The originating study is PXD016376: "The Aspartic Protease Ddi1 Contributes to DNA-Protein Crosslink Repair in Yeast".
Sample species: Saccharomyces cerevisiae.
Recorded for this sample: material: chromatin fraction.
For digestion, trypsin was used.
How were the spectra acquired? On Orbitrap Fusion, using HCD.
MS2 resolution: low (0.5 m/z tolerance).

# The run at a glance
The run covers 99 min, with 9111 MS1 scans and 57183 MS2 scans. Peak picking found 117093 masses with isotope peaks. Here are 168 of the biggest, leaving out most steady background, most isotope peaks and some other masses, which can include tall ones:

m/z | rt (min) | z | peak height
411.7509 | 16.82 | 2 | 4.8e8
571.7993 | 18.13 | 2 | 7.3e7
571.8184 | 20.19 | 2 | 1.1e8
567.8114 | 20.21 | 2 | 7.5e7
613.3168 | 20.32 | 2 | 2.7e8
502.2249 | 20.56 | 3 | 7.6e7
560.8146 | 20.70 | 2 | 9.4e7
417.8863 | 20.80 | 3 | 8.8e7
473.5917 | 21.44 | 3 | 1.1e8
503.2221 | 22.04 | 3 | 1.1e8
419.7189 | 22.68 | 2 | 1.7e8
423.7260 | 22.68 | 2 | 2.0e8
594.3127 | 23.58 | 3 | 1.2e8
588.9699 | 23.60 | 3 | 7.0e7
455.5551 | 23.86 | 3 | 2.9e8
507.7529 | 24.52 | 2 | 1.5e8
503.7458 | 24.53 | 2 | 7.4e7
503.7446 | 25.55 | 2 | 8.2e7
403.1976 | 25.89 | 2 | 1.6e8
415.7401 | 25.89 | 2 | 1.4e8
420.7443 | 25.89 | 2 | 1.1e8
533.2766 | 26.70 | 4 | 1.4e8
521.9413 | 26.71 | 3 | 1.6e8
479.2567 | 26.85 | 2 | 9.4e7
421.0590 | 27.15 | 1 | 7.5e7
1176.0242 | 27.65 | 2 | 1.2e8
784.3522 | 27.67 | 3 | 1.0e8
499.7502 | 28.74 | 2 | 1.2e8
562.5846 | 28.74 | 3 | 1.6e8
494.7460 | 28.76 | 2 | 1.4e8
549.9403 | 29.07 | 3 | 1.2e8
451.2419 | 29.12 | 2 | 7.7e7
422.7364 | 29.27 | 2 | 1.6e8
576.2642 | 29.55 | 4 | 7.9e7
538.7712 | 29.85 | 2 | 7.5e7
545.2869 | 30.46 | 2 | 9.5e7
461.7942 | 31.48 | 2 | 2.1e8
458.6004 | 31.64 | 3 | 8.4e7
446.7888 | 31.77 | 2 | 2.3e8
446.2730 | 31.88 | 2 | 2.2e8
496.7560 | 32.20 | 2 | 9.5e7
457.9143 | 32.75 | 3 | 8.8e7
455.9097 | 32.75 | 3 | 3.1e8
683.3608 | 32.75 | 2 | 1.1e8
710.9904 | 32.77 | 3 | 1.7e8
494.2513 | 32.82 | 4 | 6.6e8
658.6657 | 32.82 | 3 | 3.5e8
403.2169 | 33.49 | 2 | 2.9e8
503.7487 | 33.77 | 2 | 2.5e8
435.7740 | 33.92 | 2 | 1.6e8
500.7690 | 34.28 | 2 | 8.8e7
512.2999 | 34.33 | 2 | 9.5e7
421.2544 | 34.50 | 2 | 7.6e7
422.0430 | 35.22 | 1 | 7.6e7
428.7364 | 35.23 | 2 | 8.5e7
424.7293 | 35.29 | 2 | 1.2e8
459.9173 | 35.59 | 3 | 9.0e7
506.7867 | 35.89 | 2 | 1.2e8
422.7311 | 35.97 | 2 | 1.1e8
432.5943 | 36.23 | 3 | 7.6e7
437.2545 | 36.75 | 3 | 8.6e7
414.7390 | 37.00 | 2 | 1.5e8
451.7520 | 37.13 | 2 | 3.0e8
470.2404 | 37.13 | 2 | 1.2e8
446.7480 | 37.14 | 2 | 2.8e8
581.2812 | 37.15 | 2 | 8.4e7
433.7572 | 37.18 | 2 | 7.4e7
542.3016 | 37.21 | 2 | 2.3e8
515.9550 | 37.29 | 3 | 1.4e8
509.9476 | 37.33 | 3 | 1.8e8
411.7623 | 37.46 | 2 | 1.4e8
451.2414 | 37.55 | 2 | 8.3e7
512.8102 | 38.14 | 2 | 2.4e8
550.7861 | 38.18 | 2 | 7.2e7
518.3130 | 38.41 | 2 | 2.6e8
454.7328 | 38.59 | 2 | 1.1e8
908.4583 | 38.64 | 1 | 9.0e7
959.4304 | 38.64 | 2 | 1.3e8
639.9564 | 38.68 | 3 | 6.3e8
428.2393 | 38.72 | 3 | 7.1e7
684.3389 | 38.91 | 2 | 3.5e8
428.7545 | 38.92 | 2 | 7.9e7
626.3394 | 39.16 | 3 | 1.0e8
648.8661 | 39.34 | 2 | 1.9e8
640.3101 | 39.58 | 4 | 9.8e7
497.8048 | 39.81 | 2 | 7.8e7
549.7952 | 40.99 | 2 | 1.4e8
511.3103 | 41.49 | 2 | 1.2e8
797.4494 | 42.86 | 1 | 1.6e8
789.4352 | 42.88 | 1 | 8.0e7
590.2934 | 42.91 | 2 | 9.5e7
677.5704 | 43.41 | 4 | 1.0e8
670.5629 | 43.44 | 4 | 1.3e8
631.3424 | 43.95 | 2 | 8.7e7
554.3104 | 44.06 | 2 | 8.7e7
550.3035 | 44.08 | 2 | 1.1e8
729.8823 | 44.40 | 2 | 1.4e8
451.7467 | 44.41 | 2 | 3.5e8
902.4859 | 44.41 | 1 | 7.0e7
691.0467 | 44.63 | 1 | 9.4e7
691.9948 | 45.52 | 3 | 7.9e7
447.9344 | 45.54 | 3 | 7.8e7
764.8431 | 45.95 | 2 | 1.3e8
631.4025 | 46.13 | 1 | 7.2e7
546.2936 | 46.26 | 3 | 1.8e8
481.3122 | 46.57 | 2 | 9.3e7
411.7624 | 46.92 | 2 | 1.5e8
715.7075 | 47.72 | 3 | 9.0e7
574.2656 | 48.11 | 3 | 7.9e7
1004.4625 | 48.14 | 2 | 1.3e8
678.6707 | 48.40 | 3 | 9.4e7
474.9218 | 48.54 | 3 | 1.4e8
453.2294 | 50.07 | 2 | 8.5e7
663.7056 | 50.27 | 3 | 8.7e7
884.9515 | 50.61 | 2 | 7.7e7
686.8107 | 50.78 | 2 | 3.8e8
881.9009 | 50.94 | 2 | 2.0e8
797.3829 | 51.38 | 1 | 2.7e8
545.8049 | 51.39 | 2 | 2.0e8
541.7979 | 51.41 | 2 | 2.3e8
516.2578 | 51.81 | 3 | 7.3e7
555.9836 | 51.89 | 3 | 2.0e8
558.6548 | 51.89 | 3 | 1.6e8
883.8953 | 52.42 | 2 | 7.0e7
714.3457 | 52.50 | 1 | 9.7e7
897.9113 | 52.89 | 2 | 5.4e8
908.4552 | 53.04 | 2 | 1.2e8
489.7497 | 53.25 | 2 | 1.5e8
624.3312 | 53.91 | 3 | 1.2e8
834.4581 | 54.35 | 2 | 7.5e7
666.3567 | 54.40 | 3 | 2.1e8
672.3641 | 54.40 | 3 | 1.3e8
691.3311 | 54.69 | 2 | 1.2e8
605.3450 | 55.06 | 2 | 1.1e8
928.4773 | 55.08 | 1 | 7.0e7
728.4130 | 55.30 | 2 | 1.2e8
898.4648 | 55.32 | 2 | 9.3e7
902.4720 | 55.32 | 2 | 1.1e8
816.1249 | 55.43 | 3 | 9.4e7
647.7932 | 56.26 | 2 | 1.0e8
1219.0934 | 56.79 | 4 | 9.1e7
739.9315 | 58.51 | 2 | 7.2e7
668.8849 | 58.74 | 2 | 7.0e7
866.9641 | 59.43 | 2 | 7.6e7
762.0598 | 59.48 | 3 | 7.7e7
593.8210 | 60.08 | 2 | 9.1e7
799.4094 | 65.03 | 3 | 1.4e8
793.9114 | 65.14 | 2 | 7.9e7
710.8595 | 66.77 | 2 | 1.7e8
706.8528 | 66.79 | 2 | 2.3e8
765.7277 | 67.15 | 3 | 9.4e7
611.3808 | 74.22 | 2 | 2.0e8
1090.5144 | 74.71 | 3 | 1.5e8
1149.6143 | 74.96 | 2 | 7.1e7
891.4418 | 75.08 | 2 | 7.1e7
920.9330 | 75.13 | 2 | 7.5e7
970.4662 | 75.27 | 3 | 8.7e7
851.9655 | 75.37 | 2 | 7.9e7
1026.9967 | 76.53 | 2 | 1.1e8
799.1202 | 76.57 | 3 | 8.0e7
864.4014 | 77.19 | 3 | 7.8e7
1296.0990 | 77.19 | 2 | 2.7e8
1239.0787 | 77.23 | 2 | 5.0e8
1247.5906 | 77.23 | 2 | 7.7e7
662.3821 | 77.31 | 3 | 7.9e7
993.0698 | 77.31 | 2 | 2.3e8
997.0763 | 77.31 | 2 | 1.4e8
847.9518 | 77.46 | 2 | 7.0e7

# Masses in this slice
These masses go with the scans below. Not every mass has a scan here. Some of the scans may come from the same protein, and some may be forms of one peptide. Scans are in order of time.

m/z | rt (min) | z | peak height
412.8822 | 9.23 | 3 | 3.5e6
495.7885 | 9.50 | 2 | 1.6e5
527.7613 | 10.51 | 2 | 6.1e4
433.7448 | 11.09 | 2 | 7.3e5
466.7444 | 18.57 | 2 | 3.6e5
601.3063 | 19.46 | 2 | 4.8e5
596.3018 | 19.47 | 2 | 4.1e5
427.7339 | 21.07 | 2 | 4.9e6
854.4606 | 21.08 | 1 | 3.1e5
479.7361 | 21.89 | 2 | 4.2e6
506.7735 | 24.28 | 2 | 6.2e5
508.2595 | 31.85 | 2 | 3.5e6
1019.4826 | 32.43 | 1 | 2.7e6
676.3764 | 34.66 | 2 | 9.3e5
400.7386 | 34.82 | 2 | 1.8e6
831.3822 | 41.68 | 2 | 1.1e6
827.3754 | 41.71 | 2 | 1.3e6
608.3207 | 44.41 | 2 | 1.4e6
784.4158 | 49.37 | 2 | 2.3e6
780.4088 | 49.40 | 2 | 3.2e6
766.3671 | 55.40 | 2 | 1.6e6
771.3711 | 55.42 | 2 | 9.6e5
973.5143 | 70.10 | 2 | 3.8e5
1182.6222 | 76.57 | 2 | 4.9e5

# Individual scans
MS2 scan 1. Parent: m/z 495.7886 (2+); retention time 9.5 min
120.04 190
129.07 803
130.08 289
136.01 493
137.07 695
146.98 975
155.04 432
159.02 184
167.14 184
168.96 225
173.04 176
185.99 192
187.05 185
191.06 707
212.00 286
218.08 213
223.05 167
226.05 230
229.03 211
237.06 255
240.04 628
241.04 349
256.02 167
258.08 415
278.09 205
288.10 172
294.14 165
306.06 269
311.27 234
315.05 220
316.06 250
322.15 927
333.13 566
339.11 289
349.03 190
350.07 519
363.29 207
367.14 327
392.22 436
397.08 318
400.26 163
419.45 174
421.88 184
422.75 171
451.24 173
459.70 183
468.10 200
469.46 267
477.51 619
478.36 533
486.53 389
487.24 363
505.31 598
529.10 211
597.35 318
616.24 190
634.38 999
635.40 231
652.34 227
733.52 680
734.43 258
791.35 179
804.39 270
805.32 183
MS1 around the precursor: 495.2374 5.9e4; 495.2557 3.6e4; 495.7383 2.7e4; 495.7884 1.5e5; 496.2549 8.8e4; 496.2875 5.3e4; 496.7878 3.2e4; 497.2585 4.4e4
Explained peaks:
| m/z | ion |
|---|---|
| 137.07 | y1-H2O |
| 155.04 | y1 |
| 240.04 | b2-H2O |
| 258.08 | b2 |
| 339.11 | b3-H2O |
| 367.14 | y6++ |
| 392.22 | y3 |
| 468.10 | b4-H2O |
| 486.53 | precursor-H2O++ |
| 505.31 | y4 |
| 634.38 | y5 |
| 635.40 | y5 M+1 |
| 652.34 | b6-H2O |
| 733.52 | y6 |
| 734.43 | y6 M+1 |
Peptide matches:
- EQVEIAR(+10.01)K(+8.01) (prob. 0.99)

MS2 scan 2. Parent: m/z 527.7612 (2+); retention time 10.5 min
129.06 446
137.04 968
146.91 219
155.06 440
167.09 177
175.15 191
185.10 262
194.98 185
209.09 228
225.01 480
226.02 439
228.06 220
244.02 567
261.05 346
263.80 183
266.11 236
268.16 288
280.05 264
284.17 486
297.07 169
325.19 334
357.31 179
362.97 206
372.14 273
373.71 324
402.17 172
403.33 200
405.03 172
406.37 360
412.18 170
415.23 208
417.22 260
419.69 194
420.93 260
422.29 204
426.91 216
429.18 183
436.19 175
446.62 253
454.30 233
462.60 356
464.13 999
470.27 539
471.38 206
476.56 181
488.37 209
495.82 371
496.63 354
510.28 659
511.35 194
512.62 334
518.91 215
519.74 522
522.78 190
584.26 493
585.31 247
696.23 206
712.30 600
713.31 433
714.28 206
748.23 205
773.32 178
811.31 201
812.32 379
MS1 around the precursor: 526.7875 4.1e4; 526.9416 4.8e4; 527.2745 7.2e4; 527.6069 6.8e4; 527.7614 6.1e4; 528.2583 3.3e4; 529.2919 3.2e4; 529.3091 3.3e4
Explained peaks:
| m/z | ion |
|---|---|
| 167.09 | y1-H2O |
| 185.10 | y1 |
| 244.02 | b2 |
| 266.11 | y2-H2O |
| 284.17 | y2 |
| 325.19 | b3-H2O |
| 406.37 | y7++ |
| 470.27 | y4 |
| 471.38 | y4 M+1 |
| 518.91 | precursor-H2O++ |
| 584.26 | y5 |
| 712.30 | y6 |
| 811.31 | y7 |
Peptide matches:
- ENVQNGEVR(+10.01) (prob. 0.99)

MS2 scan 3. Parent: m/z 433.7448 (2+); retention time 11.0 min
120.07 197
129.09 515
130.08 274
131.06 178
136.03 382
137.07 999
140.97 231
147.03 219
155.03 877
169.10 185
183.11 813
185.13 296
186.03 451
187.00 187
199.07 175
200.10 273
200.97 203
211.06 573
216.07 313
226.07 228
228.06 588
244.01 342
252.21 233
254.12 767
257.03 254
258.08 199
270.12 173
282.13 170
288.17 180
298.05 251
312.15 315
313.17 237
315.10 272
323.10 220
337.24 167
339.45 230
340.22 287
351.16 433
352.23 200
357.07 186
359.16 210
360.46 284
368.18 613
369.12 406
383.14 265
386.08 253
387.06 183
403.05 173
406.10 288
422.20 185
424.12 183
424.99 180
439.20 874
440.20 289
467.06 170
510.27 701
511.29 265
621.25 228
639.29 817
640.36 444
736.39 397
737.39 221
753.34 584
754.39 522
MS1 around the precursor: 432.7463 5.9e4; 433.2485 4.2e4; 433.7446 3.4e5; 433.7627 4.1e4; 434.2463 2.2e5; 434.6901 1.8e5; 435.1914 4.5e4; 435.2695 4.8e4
Explained peaks:
| m/z | ion |
|---|---|
| 137.07 | y1-H2O |
| 155.03 | y1 |
| 200.10 | a2 |
| 211.06 | b2-NH3 |
| 228.06 | b2 |
| 254.12 | y2 |
| 357.07 | b3 |
| 368.18 | y3 |
| 422.20 | y4-NH3 |
| 439.20 | y4 |
| 440.20 | y4 M+1 |
| 510.27 | y5 |
| 511.29 | y5 M+1 |
| 621.25 | y6-H2O |
| 639.29 | y6 |
| 640.36 | y6 M+1 |
| 753.34 | y7 |
Peptide matches:
- LNEAANVK(+8.01) (prob. 0.99)

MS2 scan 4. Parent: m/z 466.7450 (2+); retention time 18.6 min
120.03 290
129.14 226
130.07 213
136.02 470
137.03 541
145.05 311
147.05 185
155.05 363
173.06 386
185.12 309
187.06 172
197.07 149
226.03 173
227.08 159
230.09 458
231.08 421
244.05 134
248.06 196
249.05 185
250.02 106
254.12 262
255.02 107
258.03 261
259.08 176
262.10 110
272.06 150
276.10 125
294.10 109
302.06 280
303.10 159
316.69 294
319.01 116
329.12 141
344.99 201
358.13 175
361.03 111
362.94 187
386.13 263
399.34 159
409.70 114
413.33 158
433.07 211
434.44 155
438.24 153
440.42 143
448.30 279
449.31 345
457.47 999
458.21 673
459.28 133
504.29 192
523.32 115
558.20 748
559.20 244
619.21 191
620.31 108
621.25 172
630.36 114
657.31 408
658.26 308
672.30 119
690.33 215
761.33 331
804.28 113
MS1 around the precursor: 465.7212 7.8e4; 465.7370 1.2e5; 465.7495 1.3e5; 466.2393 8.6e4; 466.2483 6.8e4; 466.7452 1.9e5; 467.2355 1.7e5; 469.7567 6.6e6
Explained peaks:
| m/z | ion |
|---|---|
| 120.03 | immonium F |
| 185.12 | y1 |
| 248.06 | a2 |
| 258.03 | b2-H2O |
| 276.10 | b2 |
| 329.12 | y6++ |
| 358.13 | b3-NH3 |
| 386.13 | y3 |
| 457.47 | precursor-H2O++ |
| 558.20 | y5 |
| 559.20 | y5 M+1 |
| 657.31 | y6 |
| 804.28 | y7 |
Peptide matches:
- QFVTASNR(+10.01) (prob. 0.98)

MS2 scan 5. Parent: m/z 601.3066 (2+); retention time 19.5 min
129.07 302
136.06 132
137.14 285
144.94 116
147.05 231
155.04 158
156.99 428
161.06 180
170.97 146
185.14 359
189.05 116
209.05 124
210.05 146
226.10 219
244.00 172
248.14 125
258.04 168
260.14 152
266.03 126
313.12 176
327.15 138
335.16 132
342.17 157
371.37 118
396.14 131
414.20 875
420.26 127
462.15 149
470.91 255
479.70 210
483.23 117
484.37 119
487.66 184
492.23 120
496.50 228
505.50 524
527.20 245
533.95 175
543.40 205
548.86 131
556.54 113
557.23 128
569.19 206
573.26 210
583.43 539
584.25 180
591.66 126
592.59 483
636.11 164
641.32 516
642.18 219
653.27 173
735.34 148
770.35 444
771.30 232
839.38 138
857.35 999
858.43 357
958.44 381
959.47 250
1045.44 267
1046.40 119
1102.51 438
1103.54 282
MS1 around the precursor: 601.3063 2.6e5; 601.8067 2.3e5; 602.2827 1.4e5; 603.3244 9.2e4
Explained peaks:
| m/z | ion |
|---|---|
| 129.07 | a2 |
| 156.99 | b2 |
| 185.14 | y1 |
| 226.10 | b3-H2O |
| 244.00 | b3 |
| 313.12 | y2 |
| 327.15 | b4-H2O |
| 396.14 | y3-H2O |
| 414.20 | y3 |
| 479.70 | y8++ |
| 527.20 | y4 |
| 592.59 | precursor-H2O++ |
| 641.32 | y5 |
| 642.18 | y5 M+1 |
| 770.35 | y6 |
| 839.38 | y7-H2O |
| 857.35 | y7 |
| 858.43 | y7 M+1 |
| 958.44 | y8 |
| 959.47 | y8 M+1 |
| 1045.44 | y9 |
| 1046.40 | y9 M+1 |
| 1102.51 | y10 |
| 1103.54 | y10 M+1 |
Peptide matches:
- VGSTSENITQR(+10.01) (prob. 0.99)

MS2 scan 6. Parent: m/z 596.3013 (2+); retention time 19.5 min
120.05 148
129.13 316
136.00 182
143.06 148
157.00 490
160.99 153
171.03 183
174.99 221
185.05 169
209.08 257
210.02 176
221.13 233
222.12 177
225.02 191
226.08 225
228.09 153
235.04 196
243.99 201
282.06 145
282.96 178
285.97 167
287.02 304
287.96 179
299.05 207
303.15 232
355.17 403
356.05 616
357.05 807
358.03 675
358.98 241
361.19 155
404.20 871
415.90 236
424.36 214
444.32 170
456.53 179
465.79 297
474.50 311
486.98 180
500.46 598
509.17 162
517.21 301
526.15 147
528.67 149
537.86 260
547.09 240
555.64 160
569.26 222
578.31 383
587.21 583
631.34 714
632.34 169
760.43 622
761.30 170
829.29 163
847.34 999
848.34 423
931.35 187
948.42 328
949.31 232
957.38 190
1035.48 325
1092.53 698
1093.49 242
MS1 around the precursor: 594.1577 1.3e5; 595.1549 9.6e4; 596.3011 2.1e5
Compared with scan 5, the neutral mass is about 10.01 Da lighter. Shared peaks include scan 5's b2 and b3. Shifted by that mass: scan 5's y1 to 174.99, y2 to 303.15, y3 to 404.20, y4 to 517.21, y5 to 631.34.
Explained peaks:
| m/z | ion |
|---|---|
| 129.13 | a2 |
| 157.00 | b2 |
| 174.99 | y1 |
| 226.08 | b3-H2O |
| 243.99 | b3 |
| 303.15 | y2 |
| 404.20 | y3 |
| 424.36 | y7++ |
| 517.21 | y4 |
| 587.21 | precursor-H2O++ |
| 631.34 | y5 |
| 632.34 | y5 M+1 |
| 760.43 | y6 |
| 761.30 | y6 M+1 |
| 847.34 | y7 |
| 848.34 | y7 M+1 |
| 948.42 | y8 |
| 949.31 | y8 M+1 |
| 1035.48 | y9 |
| 1092.53 | y10 |
| 1093.49 | y10 M+1 |
Peptide matches:
- VGSTSENITQR (prob. 0.99)

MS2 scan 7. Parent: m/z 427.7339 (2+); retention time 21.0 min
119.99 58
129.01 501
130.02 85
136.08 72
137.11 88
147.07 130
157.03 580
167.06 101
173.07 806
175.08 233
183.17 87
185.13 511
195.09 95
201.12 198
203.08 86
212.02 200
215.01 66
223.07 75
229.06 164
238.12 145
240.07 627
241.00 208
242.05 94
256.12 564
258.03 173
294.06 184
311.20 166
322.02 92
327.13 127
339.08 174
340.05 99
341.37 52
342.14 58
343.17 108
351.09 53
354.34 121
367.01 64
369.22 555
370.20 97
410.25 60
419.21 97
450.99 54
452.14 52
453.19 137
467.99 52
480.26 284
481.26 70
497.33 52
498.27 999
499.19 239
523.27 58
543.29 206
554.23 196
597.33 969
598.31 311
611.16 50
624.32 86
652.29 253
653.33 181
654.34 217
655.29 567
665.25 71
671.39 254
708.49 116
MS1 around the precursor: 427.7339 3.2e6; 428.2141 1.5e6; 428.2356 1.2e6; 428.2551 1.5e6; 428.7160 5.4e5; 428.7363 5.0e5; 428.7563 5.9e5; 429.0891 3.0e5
Relative to scan 1, the neutral mass is about 136.11 Da lighter. The peaks in common include that scan's b2. Shifted by that mass: that scan's y3 to 256.12 (y2 here), y4 to 369.22 (y3 here), y5 to 498.27 (y4 here), y6 to 597.33 (y5 here).
Explained peaks:
| m/z | ion |
|---|---|
| 167.06 | y1-H2O |
| 185.13 | y1 |
| 238.12 | y2-H2O |
| 240.07 | b2-H2O |
| 256.12 | y2 |
| 258.03 | b2 |
| 339.08 | b3-H2O |
| 369.22 | y3 |
| 370.20 | y3 M+1 |
| 480.26 | y4-H2O |
| 498.27 | y4 |
| 499.19 | y4 M+1 |
| 597.33 | y5 |
| 598.31 | y5 M+1 |
| 652.29 | b6-H2O |
Peptide matches:
- EQVEIAR(+10.01) (prob. 0.99)

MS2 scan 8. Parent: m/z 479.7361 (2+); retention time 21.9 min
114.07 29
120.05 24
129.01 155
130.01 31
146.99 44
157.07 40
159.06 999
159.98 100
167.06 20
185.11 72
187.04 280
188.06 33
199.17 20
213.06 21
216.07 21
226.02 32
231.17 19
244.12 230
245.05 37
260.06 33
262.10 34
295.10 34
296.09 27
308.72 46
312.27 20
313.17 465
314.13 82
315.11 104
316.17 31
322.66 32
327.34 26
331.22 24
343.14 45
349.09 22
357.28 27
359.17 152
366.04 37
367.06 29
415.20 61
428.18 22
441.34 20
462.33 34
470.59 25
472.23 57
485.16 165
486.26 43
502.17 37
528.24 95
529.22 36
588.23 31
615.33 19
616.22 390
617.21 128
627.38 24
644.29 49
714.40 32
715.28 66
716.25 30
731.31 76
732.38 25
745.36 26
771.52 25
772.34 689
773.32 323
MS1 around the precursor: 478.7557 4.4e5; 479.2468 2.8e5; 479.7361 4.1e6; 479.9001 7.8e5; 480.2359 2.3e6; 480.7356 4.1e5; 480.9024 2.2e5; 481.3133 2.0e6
Explained peaks:
| m/z | ion |
|---|---|
| 159.06 | a2 |
| 167.06 | y1-H2O |
| 185.11 | y1 |
| 187.04 | b2 |
| 216.07 | a3 |
| 226.02 | b3-H2O |
| 244.12 | b3 |
| 295.10 | y2-H2O |
| 313.17 | y2 |
| 315.11 | a4 |
| 343.14 | b4 |
| 428.18 | y3 |
| 485.16 | y4 |
| 486.26 | y4 M+1 |
| 616.22 | y5 |
| 617.21 | y5 M+1 |
| 715.28 | y6 |
| 716.25 | y6 M+1 |
| 772.34 | y7 |
| 773.32 | y7 M+1 |
Peptide matches:
- SVGVMGDQR(+10.01) (prob. 0.99)

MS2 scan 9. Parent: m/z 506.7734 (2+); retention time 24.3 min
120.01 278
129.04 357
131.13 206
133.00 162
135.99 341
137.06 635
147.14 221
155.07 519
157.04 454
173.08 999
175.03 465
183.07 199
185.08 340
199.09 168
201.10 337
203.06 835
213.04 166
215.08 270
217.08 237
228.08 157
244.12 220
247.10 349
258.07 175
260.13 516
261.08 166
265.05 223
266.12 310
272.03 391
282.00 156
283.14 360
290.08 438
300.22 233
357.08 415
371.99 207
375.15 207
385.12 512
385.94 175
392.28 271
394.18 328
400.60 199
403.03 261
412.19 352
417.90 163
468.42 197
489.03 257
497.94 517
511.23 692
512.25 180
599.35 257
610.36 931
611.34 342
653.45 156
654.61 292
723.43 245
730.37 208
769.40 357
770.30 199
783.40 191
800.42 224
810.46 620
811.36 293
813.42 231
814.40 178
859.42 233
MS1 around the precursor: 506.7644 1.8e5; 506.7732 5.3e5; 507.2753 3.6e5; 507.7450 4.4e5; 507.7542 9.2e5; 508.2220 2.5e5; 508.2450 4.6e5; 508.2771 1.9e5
Explained peaks:
| m/z | ion |
|---|---|
| 137.06 | y1-H2O |
| 155.07 | y1 |
| 175.03 | a2 |
| 185.08 | b2-H2O |
| 203.06 | b2 |
| 265.05 | y2-H2O |
| 272.03 | b3-H2O |
| 283.14 | y2 |
| 290.08 | b3 |
| 375.15 | a4 |
| 385.12 | b4-H2O |
| 385.94 | b4-H2O M+1 |
| 403.03 | b4 |
| 412.19 | y3 |
| 497.94 | precursor-H2O++ |
| 511.23 | y4 |
| 512.25 | y4 M+1 |
| 610.36 | y5 |
| 611.34 | y5 M+1 |
| 723.43 | y6 |
| 730.37 | b7 |
| 810.46 | y7 |
| 811.36 | y7 M+1 |
Peptide matches:
- SDSLVVEQK(+8.01) (prob. 0.99)

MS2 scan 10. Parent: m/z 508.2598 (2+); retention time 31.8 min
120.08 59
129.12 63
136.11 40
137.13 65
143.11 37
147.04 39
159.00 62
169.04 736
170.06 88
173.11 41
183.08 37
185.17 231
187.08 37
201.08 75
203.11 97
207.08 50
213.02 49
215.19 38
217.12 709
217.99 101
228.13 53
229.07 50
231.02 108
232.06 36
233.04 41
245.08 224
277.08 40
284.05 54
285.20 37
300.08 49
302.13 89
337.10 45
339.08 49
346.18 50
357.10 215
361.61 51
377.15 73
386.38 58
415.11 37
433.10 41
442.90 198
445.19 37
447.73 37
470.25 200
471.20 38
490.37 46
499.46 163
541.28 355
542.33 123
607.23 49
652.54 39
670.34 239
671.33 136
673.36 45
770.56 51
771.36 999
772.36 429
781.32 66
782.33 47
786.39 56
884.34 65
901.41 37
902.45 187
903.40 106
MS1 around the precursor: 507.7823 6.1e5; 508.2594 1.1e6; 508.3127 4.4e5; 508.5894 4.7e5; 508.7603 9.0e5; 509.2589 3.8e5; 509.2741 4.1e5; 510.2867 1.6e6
Explained peaks:
| m/z | ion |
|---|---|
| 185.17 | y1 |
| 217.12 | a2 |
| 245.08 | b2 |
| 300.08 | y2 |
| 339.08 | y3-H2O |
| 346.18 | b3 |
| 357.10 | y3 |
| 442.90 | y8-H2O++ |
| 470.25 | y4 |
| 471.20 | y4 M+1 |
| 499.46 | precursor-H2O++ |
| 541.28 | y5 |
| 542.33 | y5 M+1 |
| 670.34 | y6 |
| 671.33 | y6 M+1 |
| 771.36 | y7 |
| 772.36 | y7 M+1 |
| 884.34 | y8-H2O |
| 902.45 | y8 |
| 903.40 | y8 M+1 |
Peptide matches:
- LMTEAIGDR(+10.01) (prob. 0.99)

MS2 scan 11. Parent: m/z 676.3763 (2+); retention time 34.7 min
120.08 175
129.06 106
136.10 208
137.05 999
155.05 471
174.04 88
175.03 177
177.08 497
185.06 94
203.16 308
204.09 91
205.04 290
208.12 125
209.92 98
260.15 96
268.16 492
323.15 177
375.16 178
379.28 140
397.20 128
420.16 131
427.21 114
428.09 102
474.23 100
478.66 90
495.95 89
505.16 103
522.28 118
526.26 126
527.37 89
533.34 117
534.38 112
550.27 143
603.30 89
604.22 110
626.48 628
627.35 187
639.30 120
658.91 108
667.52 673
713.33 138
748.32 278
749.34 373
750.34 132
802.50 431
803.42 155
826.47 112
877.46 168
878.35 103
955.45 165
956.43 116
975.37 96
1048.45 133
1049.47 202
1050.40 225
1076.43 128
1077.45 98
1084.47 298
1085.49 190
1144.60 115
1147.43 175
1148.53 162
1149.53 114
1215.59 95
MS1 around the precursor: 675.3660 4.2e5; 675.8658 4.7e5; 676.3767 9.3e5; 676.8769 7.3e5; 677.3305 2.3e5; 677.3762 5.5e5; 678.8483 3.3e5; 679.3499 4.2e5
Explained peaks:
| m/z | ion |
|---|---|
| 136.10 | immonium Y |
| 137.05 | y1-H2O |
| 155.05 | y1 |
| 208.12 | b2 |
| 268.16 | y2 |
| 323.15 | b3 |
| 397.20 | y3 |
| 420.16 | b4-NH3 |
| 522.28 | a5 |
| 526.26 | y4 |
| 533.34 | b5-NH3 |
| 550.27 | b5 |
| 639.30 | y5 |
| 667.52 | precursor-H2O++ |
| 713.33 | b6 |
| 802.50 | y6 |
| 803.42 | y6 M+1 |
| 826.47 | b7 |
| 955.45 | b8 |
| 956.43 | b8 M+1 |
| 1084.47 | b9 |
| 1085.49 | b9 M+1 |
| 1144.60 | y9 |
| 1215.59 | y10 |
Peptide matches:
- K(+8.01)ADNIYIEEIK(+8.01) (prob. 0.99)

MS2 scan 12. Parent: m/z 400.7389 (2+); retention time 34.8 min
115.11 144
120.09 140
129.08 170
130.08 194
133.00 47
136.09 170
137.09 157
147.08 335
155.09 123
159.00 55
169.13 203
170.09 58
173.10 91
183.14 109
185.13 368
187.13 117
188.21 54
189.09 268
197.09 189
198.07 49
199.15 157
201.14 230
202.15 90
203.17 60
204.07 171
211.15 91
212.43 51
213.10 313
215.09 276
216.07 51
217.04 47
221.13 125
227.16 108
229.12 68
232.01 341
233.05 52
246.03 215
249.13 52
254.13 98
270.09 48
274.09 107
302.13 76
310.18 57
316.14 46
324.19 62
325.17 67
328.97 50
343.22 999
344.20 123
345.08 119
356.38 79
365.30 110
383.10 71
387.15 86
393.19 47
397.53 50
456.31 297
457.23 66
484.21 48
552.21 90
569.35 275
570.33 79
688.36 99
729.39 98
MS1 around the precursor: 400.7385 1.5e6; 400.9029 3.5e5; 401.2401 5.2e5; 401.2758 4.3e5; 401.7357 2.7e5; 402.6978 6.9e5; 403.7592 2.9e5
Explained peaks:
| m/z | ion |
|---|---|
| 129.08 | y1-H2O |
| 130.08 | y1-NH3 |
| 147.08 | y1 |
| 204.07 | a2 |
| 229.12 | y2-NH3 |
| 232.01 | b2 |
| 246.03 | y2 |
| 325.17 | y3-H2O |
| 343.22 | y3 |
| 345.08 | b3 |
| 365.30 | y6++ |
| 456.31 | y4 |
| 457.23 | y4 M+1 |
| 569.35 | y5 |
| 570.33 | y5 M+1 |
| 729.39 | y6 |
Peptide matches:
- AC(+57.02)LLPVK (prob. 0.99)

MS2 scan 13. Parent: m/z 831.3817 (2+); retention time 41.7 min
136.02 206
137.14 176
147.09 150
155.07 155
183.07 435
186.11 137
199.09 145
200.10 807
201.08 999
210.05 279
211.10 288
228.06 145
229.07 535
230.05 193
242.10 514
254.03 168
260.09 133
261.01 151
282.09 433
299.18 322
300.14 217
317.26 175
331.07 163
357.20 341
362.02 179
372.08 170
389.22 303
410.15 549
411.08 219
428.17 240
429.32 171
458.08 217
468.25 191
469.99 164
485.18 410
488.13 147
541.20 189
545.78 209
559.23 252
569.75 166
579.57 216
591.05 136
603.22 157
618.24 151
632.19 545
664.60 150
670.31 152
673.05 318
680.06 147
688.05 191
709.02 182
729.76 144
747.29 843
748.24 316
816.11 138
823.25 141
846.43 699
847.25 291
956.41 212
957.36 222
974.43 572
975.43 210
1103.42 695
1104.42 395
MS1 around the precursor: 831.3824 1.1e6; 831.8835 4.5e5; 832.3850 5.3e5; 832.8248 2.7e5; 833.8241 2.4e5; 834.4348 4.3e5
Explained peaks:
| m/z | ion |
|---|---|
| 155.07 | y1 |
| 201.08 | a2 |
| 211.10 | b2-H2O |
| 229.07 | b2 |
| 242.10 | y2 |
| 282.09 | b3-H2O |
| 300.14 | b3 |
| 357.20 | y3 |
| 410.15 | b4-H2O |
| 428.17 | b4 |
| 485.18 | y4 |
| 541.20 | b5-H2O |
| 559.23 | b5 |
| 632.19 | y5 |
| 670.31 | b6-H2O |
| 747.29 | y6 |
| 748.24 | y6 M+1 |
| 846.43 | y7 |
| 847.25 | y7 M+1 |
| 956.41 | y8-H2O |
| 957.36 | y8-NH3 |
| 974.43 | y8 |
| 975.43 | y8 M+1 |
| 1103.42 | y9 |
| 1104.42 | y9 M+1 |
Peptide matches:
- EVAQMEQVDFQDSK(+8.01) (prob. 0.99)

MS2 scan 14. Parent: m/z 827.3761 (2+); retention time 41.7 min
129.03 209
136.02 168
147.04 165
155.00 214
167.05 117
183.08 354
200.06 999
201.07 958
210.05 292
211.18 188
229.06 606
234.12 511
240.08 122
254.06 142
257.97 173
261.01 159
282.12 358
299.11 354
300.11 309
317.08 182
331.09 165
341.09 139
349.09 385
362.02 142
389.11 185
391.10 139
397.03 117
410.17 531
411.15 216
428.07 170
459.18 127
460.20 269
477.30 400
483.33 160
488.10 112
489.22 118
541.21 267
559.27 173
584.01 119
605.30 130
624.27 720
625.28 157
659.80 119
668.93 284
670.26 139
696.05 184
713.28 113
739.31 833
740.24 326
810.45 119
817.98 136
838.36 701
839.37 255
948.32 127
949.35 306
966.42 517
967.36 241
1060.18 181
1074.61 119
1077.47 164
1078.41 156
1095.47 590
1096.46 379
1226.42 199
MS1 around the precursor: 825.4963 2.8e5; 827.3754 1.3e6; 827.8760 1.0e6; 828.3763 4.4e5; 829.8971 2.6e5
Compared with scan 13, the neutral mass is about 8.01 Da lighter. Recurring here: that scan's b2, b4 and b5. Moved by the same mass: that scan's y1 to 147.04, y2 to 234.12, y3 to 349.09, y4 to 477.30, y5 to 624.27.
Explained peaks:
| m/z | ion |
|---|---|
| 129.03 | y1-H2O |
| 147.04 | y1 |
| 229.06 | b2 |
| 234.12 | y2 |
| 282.12 | b3-H2O |
| 331.09 | y3-H2O |
| 349.09 | y3 |
| 410.17 | b4-H2O |
| 428.07 | b4 |
| 459.18 | y4-H2O |
| 460.20 | y4-NH3 |
| 477.30 | y4 |
| 541.21 | b5-H2O |
| 559.27 | b5 |
| 624.27 | y5 |
| 625.28 | y5 M+1 |
| 670.26 | b6-H2O |
| 713.28 | y12++ |
| 739.31 | y6 |
| 740.24 | y6 M+1 |
| 838.36 | y7 |
| 839.37 | y7 M+1 |
| 966.42 | y8 |
| 967.36 | y8 M+1 |
| 1077.47 | y9-H2O |
| 1095.47 | y9 |
| 1096.46 | y9 M+1 |
| 1226.42 | y10 |
Peptide matches:
- EVAQMEQVDFQDSK (prob. 0.99)

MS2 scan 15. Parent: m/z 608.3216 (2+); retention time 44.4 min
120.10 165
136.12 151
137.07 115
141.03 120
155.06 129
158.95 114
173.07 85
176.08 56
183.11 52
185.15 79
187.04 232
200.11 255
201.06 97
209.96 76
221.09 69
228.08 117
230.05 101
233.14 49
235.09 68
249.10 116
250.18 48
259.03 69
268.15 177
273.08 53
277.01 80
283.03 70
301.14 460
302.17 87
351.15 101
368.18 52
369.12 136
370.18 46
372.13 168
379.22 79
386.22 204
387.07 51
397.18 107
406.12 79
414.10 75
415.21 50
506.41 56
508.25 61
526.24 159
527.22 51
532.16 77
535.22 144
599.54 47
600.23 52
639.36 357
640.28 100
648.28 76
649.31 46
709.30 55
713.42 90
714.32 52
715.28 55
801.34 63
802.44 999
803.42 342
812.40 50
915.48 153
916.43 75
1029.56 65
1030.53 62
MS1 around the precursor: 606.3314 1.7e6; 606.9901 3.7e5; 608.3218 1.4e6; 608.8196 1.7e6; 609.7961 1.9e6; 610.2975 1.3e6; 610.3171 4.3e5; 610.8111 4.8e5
Relative to scan 11, the neutral mass is about 136.11 Da lighter. Recurring here: that scan's y1, y2, y4, y5 and y6. Moved by the same mass: scan 11's b3 to 187.04 (b2 here), b5 to 414.10 (b4 here).
Explained peaks:
| m/z | ion |
|---|---|
| 136.12 | immonium Y |
| 155.06 | y1 |
| 158.95 | a2 |
| 187.04 | b2 |
| 268.15 | y2 |
| 273.08 | a3 |
| 283.03 | b3-H2O |
| 301.14 | b3 |
| 379.22 | y3-H2O |
| 386.22 | a4 |
| 397.18 | y3 or b4-NH3 |
| 414.10 | b4 |
| 508.25 | y4-H2O |
| 526.24 | y4 |
| 527.22 | y4 M+1 |
| 639.36 | y5 |
| 640.28 | y5 M+1 |
| 801.34 | b7-H2O |
| 802.44 | y6 |
| 803.42 | y6 M+1 |
| 915.48 | y7 |
| 916.43 | y7 M+1 |
| 1029.56 | y8 |
Peptide matches:
- ADNIYIEEIK(+8.01) (prob. 0.99)

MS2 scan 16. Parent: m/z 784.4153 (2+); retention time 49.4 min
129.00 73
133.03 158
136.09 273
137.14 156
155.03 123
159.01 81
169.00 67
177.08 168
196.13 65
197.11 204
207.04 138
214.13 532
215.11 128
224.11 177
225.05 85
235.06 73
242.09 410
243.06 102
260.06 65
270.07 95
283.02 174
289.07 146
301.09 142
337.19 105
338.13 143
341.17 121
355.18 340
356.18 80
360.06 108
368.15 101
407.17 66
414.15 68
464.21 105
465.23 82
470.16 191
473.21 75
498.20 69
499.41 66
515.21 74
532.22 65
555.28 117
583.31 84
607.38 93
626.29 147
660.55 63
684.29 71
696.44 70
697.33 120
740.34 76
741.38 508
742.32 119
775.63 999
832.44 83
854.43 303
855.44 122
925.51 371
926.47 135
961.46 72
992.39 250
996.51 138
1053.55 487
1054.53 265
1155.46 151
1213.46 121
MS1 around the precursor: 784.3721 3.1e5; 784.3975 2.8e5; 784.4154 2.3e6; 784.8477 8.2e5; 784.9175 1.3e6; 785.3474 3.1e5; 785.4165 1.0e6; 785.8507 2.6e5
Explained peaks:
| m/z | ion |
|---|---|
| 155.03 | y1 |
| 214.13 | a2 |
| 224.11 | b2-H2O |
| 242.09 | b2 |
| 270.07 | y2 |
| 337.19 | b3-H2O |
| 338.13 | b3-NH3 |
| 341.17 | y3 |
| 355.18 | b3 |
| 356.18 | b3 M+1 |
| 470.16 | y4 |
| 498.20 | b4-NH3 |
| 515.21 | b4 |
| 555.28 | b5-NH3 |
| 583.31 | y5 |
| 607.38 | y12++ |
| 626.29 | b6-NH3 |
| 684.29 | y6 |
| 696.44 | b7-H2O |
| 697.33 | b7-NH3 |
| 741.38 | y7 |
| 742.32 | y7 M+1 |
| 775.63 | precursor-H2O++ |
| 854.43 | y8 |
| 855.44 | y8 M+1 |
| 925.51 | y9 |
| 926.47 | y9 M+1 |
| 996.51 | y10 |
| 1053.55 | y11 |
| 1054.53 | y11 M+1 |
| 1213.46 | y12 |
Peptide matches:
- QLLC(+57.02)GAAIGTIEADK(+8.01) (prob. 0.99)

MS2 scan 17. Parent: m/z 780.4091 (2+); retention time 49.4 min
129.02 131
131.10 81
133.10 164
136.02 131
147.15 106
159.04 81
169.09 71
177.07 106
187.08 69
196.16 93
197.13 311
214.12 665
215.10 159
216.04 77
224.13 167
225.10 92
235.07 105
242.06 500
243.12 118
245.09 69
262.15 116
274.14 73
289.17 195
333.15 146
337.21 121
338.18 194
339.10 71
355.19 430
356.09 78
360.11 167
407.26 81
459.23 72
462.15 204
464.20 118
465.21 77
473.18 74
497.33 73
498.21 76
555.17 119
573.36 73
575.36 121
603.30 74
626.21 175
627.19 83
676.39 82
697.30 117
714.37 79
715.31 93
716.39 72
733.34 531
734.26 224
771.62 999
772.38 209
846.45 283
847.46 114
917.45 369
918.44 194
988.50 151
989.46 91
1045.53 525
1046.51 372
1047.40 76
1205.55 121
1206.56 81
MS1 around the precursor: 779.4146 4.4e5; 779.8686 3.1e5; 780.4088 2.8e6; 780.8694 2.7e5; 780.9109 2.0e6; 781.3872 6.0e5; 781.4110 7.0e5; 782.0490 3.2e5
Relative to scan 16, the neutral mass is about 8.01 Da lighter. Shared peaks include that scan's b2 and b3. Shifted by that mass: scan 16's y1 to 147.15, y2 to 262.15, y3 to 333.15, y4 to 462.15, y5 to 575.36.
Explained peaks:
| m/z | ion |
|---|---|
| 129.02 | y1-H2O |
| 147.15 | y1 |
| 214.12 | a2 |
| 224.13 | b2-H2O |
| 242.06 | b2 |
| 245.09 | y2-NH3 |
| 262.15 | y2 |
| 333.15 | y3 |
| 337.21 | b3-H2O |
| 338.18 | b3-NH3 |
| 355.19 | b3 |
| 356.09 | b3 M+1 |
| 459.23 | y9++ |
| 462.15 | y4 |
| 497.33 | b4-H2O |
| 498.21 | b4-NH3 |
| 555.17 | b5-NH3 |
| 575.36 | y5 |
| 603.30 | y12++ |
| 626.21 | b6-NH3 |
| 627.19 | b6-NH3 M+1 |
| 676.39 | y6 |
| 697.30 | b7-NH3 |
| 714.37 | b7 |
| 715.31 | y7-H2O |
| 733.34 | y7 |
| 734.26 | y7 M+1 |
| 771.62 | precursor-H2O++ |
| 846.45 | y8 |
| 847.46 | y8 M+1 |
| 917.45 | y9 |
| 918.44 | y9 M+1 |
| 988.50 | y10 |
| 989.46 | y10 M+1 |
| 1045.53 | y11 |
| 1046.51 | y11 M+1 |
| 1205.55 | y12 |
| 1206.56 | y12 M+1 |
Peptide matches:
- QLLC(+57.02)GAAIGTIEADK (prob. 0.99)

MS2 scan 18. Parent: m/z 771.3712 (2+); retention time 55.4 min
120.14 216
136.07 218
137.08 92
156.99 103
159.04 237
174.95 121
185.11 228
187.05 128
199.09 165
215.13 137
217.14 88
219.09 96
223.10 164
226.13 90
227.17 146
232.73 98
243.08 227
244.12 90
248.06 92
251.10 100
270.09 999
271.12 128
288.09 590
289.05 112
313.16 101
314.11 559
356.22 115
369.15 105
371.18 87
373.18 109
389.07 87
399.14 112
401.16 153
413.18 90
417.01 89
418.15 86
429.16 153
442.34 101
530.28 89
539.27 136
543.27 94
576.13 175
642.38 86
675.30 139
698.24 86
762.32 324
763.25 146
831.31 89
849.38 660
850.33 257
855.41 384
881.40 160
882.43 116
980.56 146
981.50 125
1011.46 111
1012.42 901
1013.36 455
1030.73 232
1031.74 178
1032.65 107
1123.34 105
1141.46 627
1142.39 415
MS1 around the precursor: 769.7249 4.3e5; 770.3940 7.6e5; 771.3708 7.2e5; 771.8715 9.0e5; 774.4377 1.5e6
Explained peaks:
| m/z | ion |
|---|---|
| 120.14 | immonium F |
| 136.07 | immonium Y |
| 156.99 | b2-H2O |
| 174.95 | b2 |
| 185.11 | y1 |
| 270.09 | b3-H2O |
| 288.09 | b3 |
| 314.11 | y2 |
| 373.18 | a4 |
| 401.16 | b4 |
| 429.16 | y3 |
| 530.28 | b5 |
| 576.13 | y4 |
| 675.30 | y5 |
| 831.31 | y7-H2O |
| 849.38 | y7 |
| 850.33 | y7 M+1 |
| 1012.42 | y8 |
| 1013.36 | y8 M+1 |
| 1141.46 | y9 |
| 1142.39 | y9 M+1 |
Peptide matches:
- SSIIEYSSVFDER(+10.01) (prob. 0.99)

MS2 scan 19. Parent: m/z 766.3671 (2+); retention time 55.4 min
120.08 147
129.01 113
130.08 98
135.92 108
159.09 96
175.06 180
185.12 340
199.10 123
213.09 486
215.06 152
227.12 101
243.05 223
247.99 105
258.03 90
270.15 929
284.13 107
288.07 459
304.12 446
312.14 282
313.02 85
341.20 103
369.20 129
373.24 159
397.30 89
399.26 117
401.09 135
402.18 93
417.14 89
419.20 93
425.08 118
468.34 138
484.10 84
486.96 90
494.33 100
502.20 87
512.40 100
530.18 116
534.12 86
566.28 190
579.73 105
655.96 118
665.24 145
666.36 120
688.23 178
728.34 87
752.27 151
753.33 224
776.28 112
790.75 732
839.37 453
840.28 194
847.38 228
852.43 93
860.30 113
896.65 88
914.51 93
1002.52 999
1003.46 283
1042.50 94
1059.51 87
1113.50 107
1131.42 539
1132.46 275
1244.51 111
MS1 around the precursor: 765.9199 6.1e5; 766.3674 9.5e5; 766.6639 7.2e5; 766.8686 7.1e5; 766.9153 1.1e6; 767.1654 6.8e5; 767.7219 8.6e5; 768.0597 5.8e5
Compared with scan 18, this peptide measures about 10.01 Da lighter. Shared peaks include scan 18's b3 and b5. Moved by the same mass: that scan's y2 to 304.12, y3 to 419.20, y4 to 566.28, y5 to 665.24, y7 to 839.37.
Explained peaks:
| m/z | ion |
|---|---|
| 120.08 | immonium F |
| 135.92 | immonium Y |
| 175.06 | b2 or y1 |
| 270.15 | b3-H2O |
| 288.07 | b3 |
| 304.12 | y2 |
| 373.24 | a4 |
| 401.09 | y3-H2O or b4 |
| 419.20 | y3 |
| 502.20 | a5 |
| 530.18 | b5 |
| 566.28 | y4 |
| 665.24 | y5 |
| 752.27 | y6 |
| 839.37 | y7 |
| 840.28 | y7 M+1 |
| 1002.52 | y8 |
| 1003.46 | y8 M+1 |
| 1113.50 | b10 |
| 1131.42 | y9 |
| 1132.46 | y9 M+1 |
| 1244.51 | y10 |
Peptide matches:
- SSIIEYSSVFDER (prob. 0.99)

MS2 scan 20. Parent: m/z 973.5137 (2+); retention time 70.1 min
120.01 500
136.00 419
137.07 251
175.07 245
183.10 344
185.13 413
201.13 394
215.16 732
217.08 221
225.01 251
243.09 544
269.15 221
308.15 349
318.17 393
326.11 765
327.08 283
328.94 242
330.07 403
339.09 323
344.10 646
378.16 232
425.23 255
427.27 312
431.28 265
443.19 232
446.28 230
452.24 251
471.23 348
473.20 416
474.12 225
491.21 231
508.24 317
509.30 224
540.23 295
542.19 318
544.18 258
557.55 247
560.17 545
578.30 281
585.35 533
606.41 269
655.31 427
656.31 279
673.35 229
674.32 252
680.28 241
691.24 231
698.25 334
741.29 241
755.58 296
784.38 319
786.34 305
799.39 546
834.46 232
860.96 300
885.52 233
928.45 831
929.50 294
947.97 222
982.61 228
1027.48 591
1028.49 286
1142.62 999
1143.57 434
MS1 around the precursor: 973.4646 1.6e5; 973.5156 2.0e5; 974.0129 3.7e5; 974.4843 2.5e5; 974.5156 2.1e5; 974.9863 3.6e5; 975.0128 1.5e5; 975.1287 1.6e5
Explained peaks:
| m/z | ion |
|---|---|
| 120.01 | immonium F |
| 215.16 | a2 |
| 225.01 | b2-H2O |
| 243.09 | b2 |
| 269.15 | y2 |
| 326.11 | b3-H2O |
| 344.10 | b3 |
| 471.23 | y4 |
| 473.20 | b4-H2O |
| 491.21 | b4 |
| 560.17 | b5-H2O |
| 578.30 | b5 |
| 585.35 | y5 |
| 673.35 | b6-H2O |
| 674.32 | b6-NH3 |
| 680.28 | y6-H2O |
| 691.24 | b6 |
| 698.25 | y6 |
| 786.34 | b7-H2O |
| 799.39 | y7 |
| 928.45 | y8 |
| 929.50 | y8 M+1 |
| 1027.48 | y9 |
| 1028.49 | y9 M+1 |
| 1142.62 | y10 |
| 1143.57 | y10 M+1 |
Peptide matches:
- ELTFSLLDVETLNTTNK(+8.01) (prob. 0.99)

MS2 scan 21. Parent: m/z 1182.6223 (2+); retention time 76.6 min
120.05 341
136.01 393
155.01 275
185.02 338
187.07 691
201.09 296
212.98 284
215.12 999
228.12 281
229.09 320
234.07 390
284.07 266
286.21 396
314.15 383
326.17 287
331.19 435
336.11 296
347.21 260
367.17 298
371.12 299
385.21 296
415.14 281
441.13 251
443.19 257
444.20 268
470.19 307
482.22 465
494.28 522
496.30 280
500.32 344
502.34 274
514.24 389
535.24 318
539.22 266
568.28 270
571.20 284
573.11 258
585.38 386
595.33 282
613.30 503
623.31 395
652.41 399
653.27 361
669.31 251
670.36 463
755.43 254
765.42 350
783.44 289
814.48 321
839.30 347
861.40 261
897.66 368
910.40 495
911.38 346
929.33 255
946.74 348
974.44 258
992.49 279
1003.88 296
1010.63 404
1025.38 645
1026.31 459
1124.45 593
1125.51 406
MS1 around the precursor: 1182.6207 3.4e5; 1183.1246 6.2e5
Explained peaks:
| m/z | ion |
|---|---|
| 120.05 | immonium F |
| 187.07 | a2 |
| 215.12 | b2 |
| 234.07 | y2 |
| 286.21 | a3 |
| 314.15 | b3 |
| 347.21 | y3 |
| 415.14 | a4 |
| 443.19 | b4 |
| 482.22 | b5-H2O |
| 494.28 | y4 |
| 500.32 | b5 |
| 595.33 | b6-H2O |
| 613.30 | b6 |
| 623.31 | y5 |
| 652.41 | b7-H2O |
| 670.36 | b7 |
| 755.43 | a8 |
| 765.42 | b8-H2O |
| 783.44 | b8 |
| 839.30 | y7 |
| 910.40 | y8 |
| 911.38 | y8 M+1 |
| 992.49 | b10-H2O |
| 1010.63 | b10 |
| 1025.38 | y9 |
| 1026.31 | y9 M+1 |
| 1124.45 | y10 |
| 1125.51 | y10 M+1 |
Peptide matches:
- TLVEGLGINLMVVDASEEFLSK (prob. 0.99)

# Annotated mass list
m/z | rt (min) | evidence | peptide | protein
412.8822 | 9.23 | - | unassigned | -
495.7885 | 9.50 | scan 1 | EQVEIAR(+10.01)K(+8.01) | GUA1
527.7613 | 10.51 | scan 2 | ENVQNGEVR(+10.01) | IMD4
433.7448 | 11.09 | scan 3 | LNEAANVK(+8.01) | GUA1
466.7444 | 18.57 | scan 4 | QFVTASNR(+10.01) | RFC5
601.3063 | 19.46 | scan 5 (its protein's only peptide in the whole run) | VGSTSENITQR(+10.01) | DBP1 (rests on one peptide)
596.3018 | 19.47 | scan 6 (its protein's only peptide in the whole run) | VGSTSENITQR | DBP1 (rests on one peptide)
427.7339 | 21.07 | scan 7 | EQVEIAR(+10.01) | GUA1
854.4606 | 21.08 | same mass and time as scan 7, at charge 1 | EQVEIAR(+10.01) | GUA1
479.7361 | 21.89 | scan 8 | SVGVMGDQR(+10.01) | GUA1
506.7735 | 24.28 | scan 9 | SDSLVVEQK(+8.01) | TRM5
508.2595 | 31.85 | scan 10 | LMTEAIGDR(+10.01) | GUA1
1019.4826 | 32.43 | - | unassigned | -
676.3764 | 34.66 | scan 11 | K(+8.01)ADNIYIEEIK(+8.01) | GUA1
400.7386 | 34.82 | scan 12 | AC(+57.02)LLPVK | GUA1
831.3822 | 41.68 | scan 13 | EVAQMEQVDFQDSK(+8.01) | RFC5
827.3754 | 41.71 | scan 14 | EVAQMEQVDFQDSK | RFC5
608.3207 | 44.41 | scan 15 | ADNIYIEEIK(+8.01) | GUA1
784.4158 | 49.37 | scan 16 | QLLC(+57.02)GAAIGTIEADK(+8.01) | IMD4
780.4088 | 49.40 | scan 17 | QLLC(+57.02)GAAIGTIEADK | IMD4
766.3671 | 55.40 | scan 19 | SSIIEYSSVFDER | RFC5
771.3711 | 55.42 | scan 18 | SSIIEYSSVFDER(+10.01) | RFC5
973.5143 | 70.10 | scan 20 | ELTFSLLDVETLNTTNK(+8.01) | RFC5
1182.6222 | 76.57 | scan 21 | TLVEGLGINLMVVDASEEFLSK | GUA1

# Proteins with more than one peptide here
- Scans 1, 3, 7, 8, 10, 11, 12, 15 and 21: 9 peptides of GMP synthase [glutamine-hydrolyzing] (GUA1, P38625). These scans cover residues 242-250, 263-270, 272-293, 419-436 and 449-464 of its 525 residues.
- Scans 2, 16 and 17: 2 peptides of Inosine-5'-monophosphate dehydrogenase 4 (IMD4, P50094). These scans cover residues 248-262 and 490-498 of its 524 residues.
- Scans 4, 13, 14, 18, 19 and 20: 4 peptides of Replication factor C subunit 5 (RFC5, P38251). These scans cover residues 74-81, 115-128 and 302-331 of its 354 residues.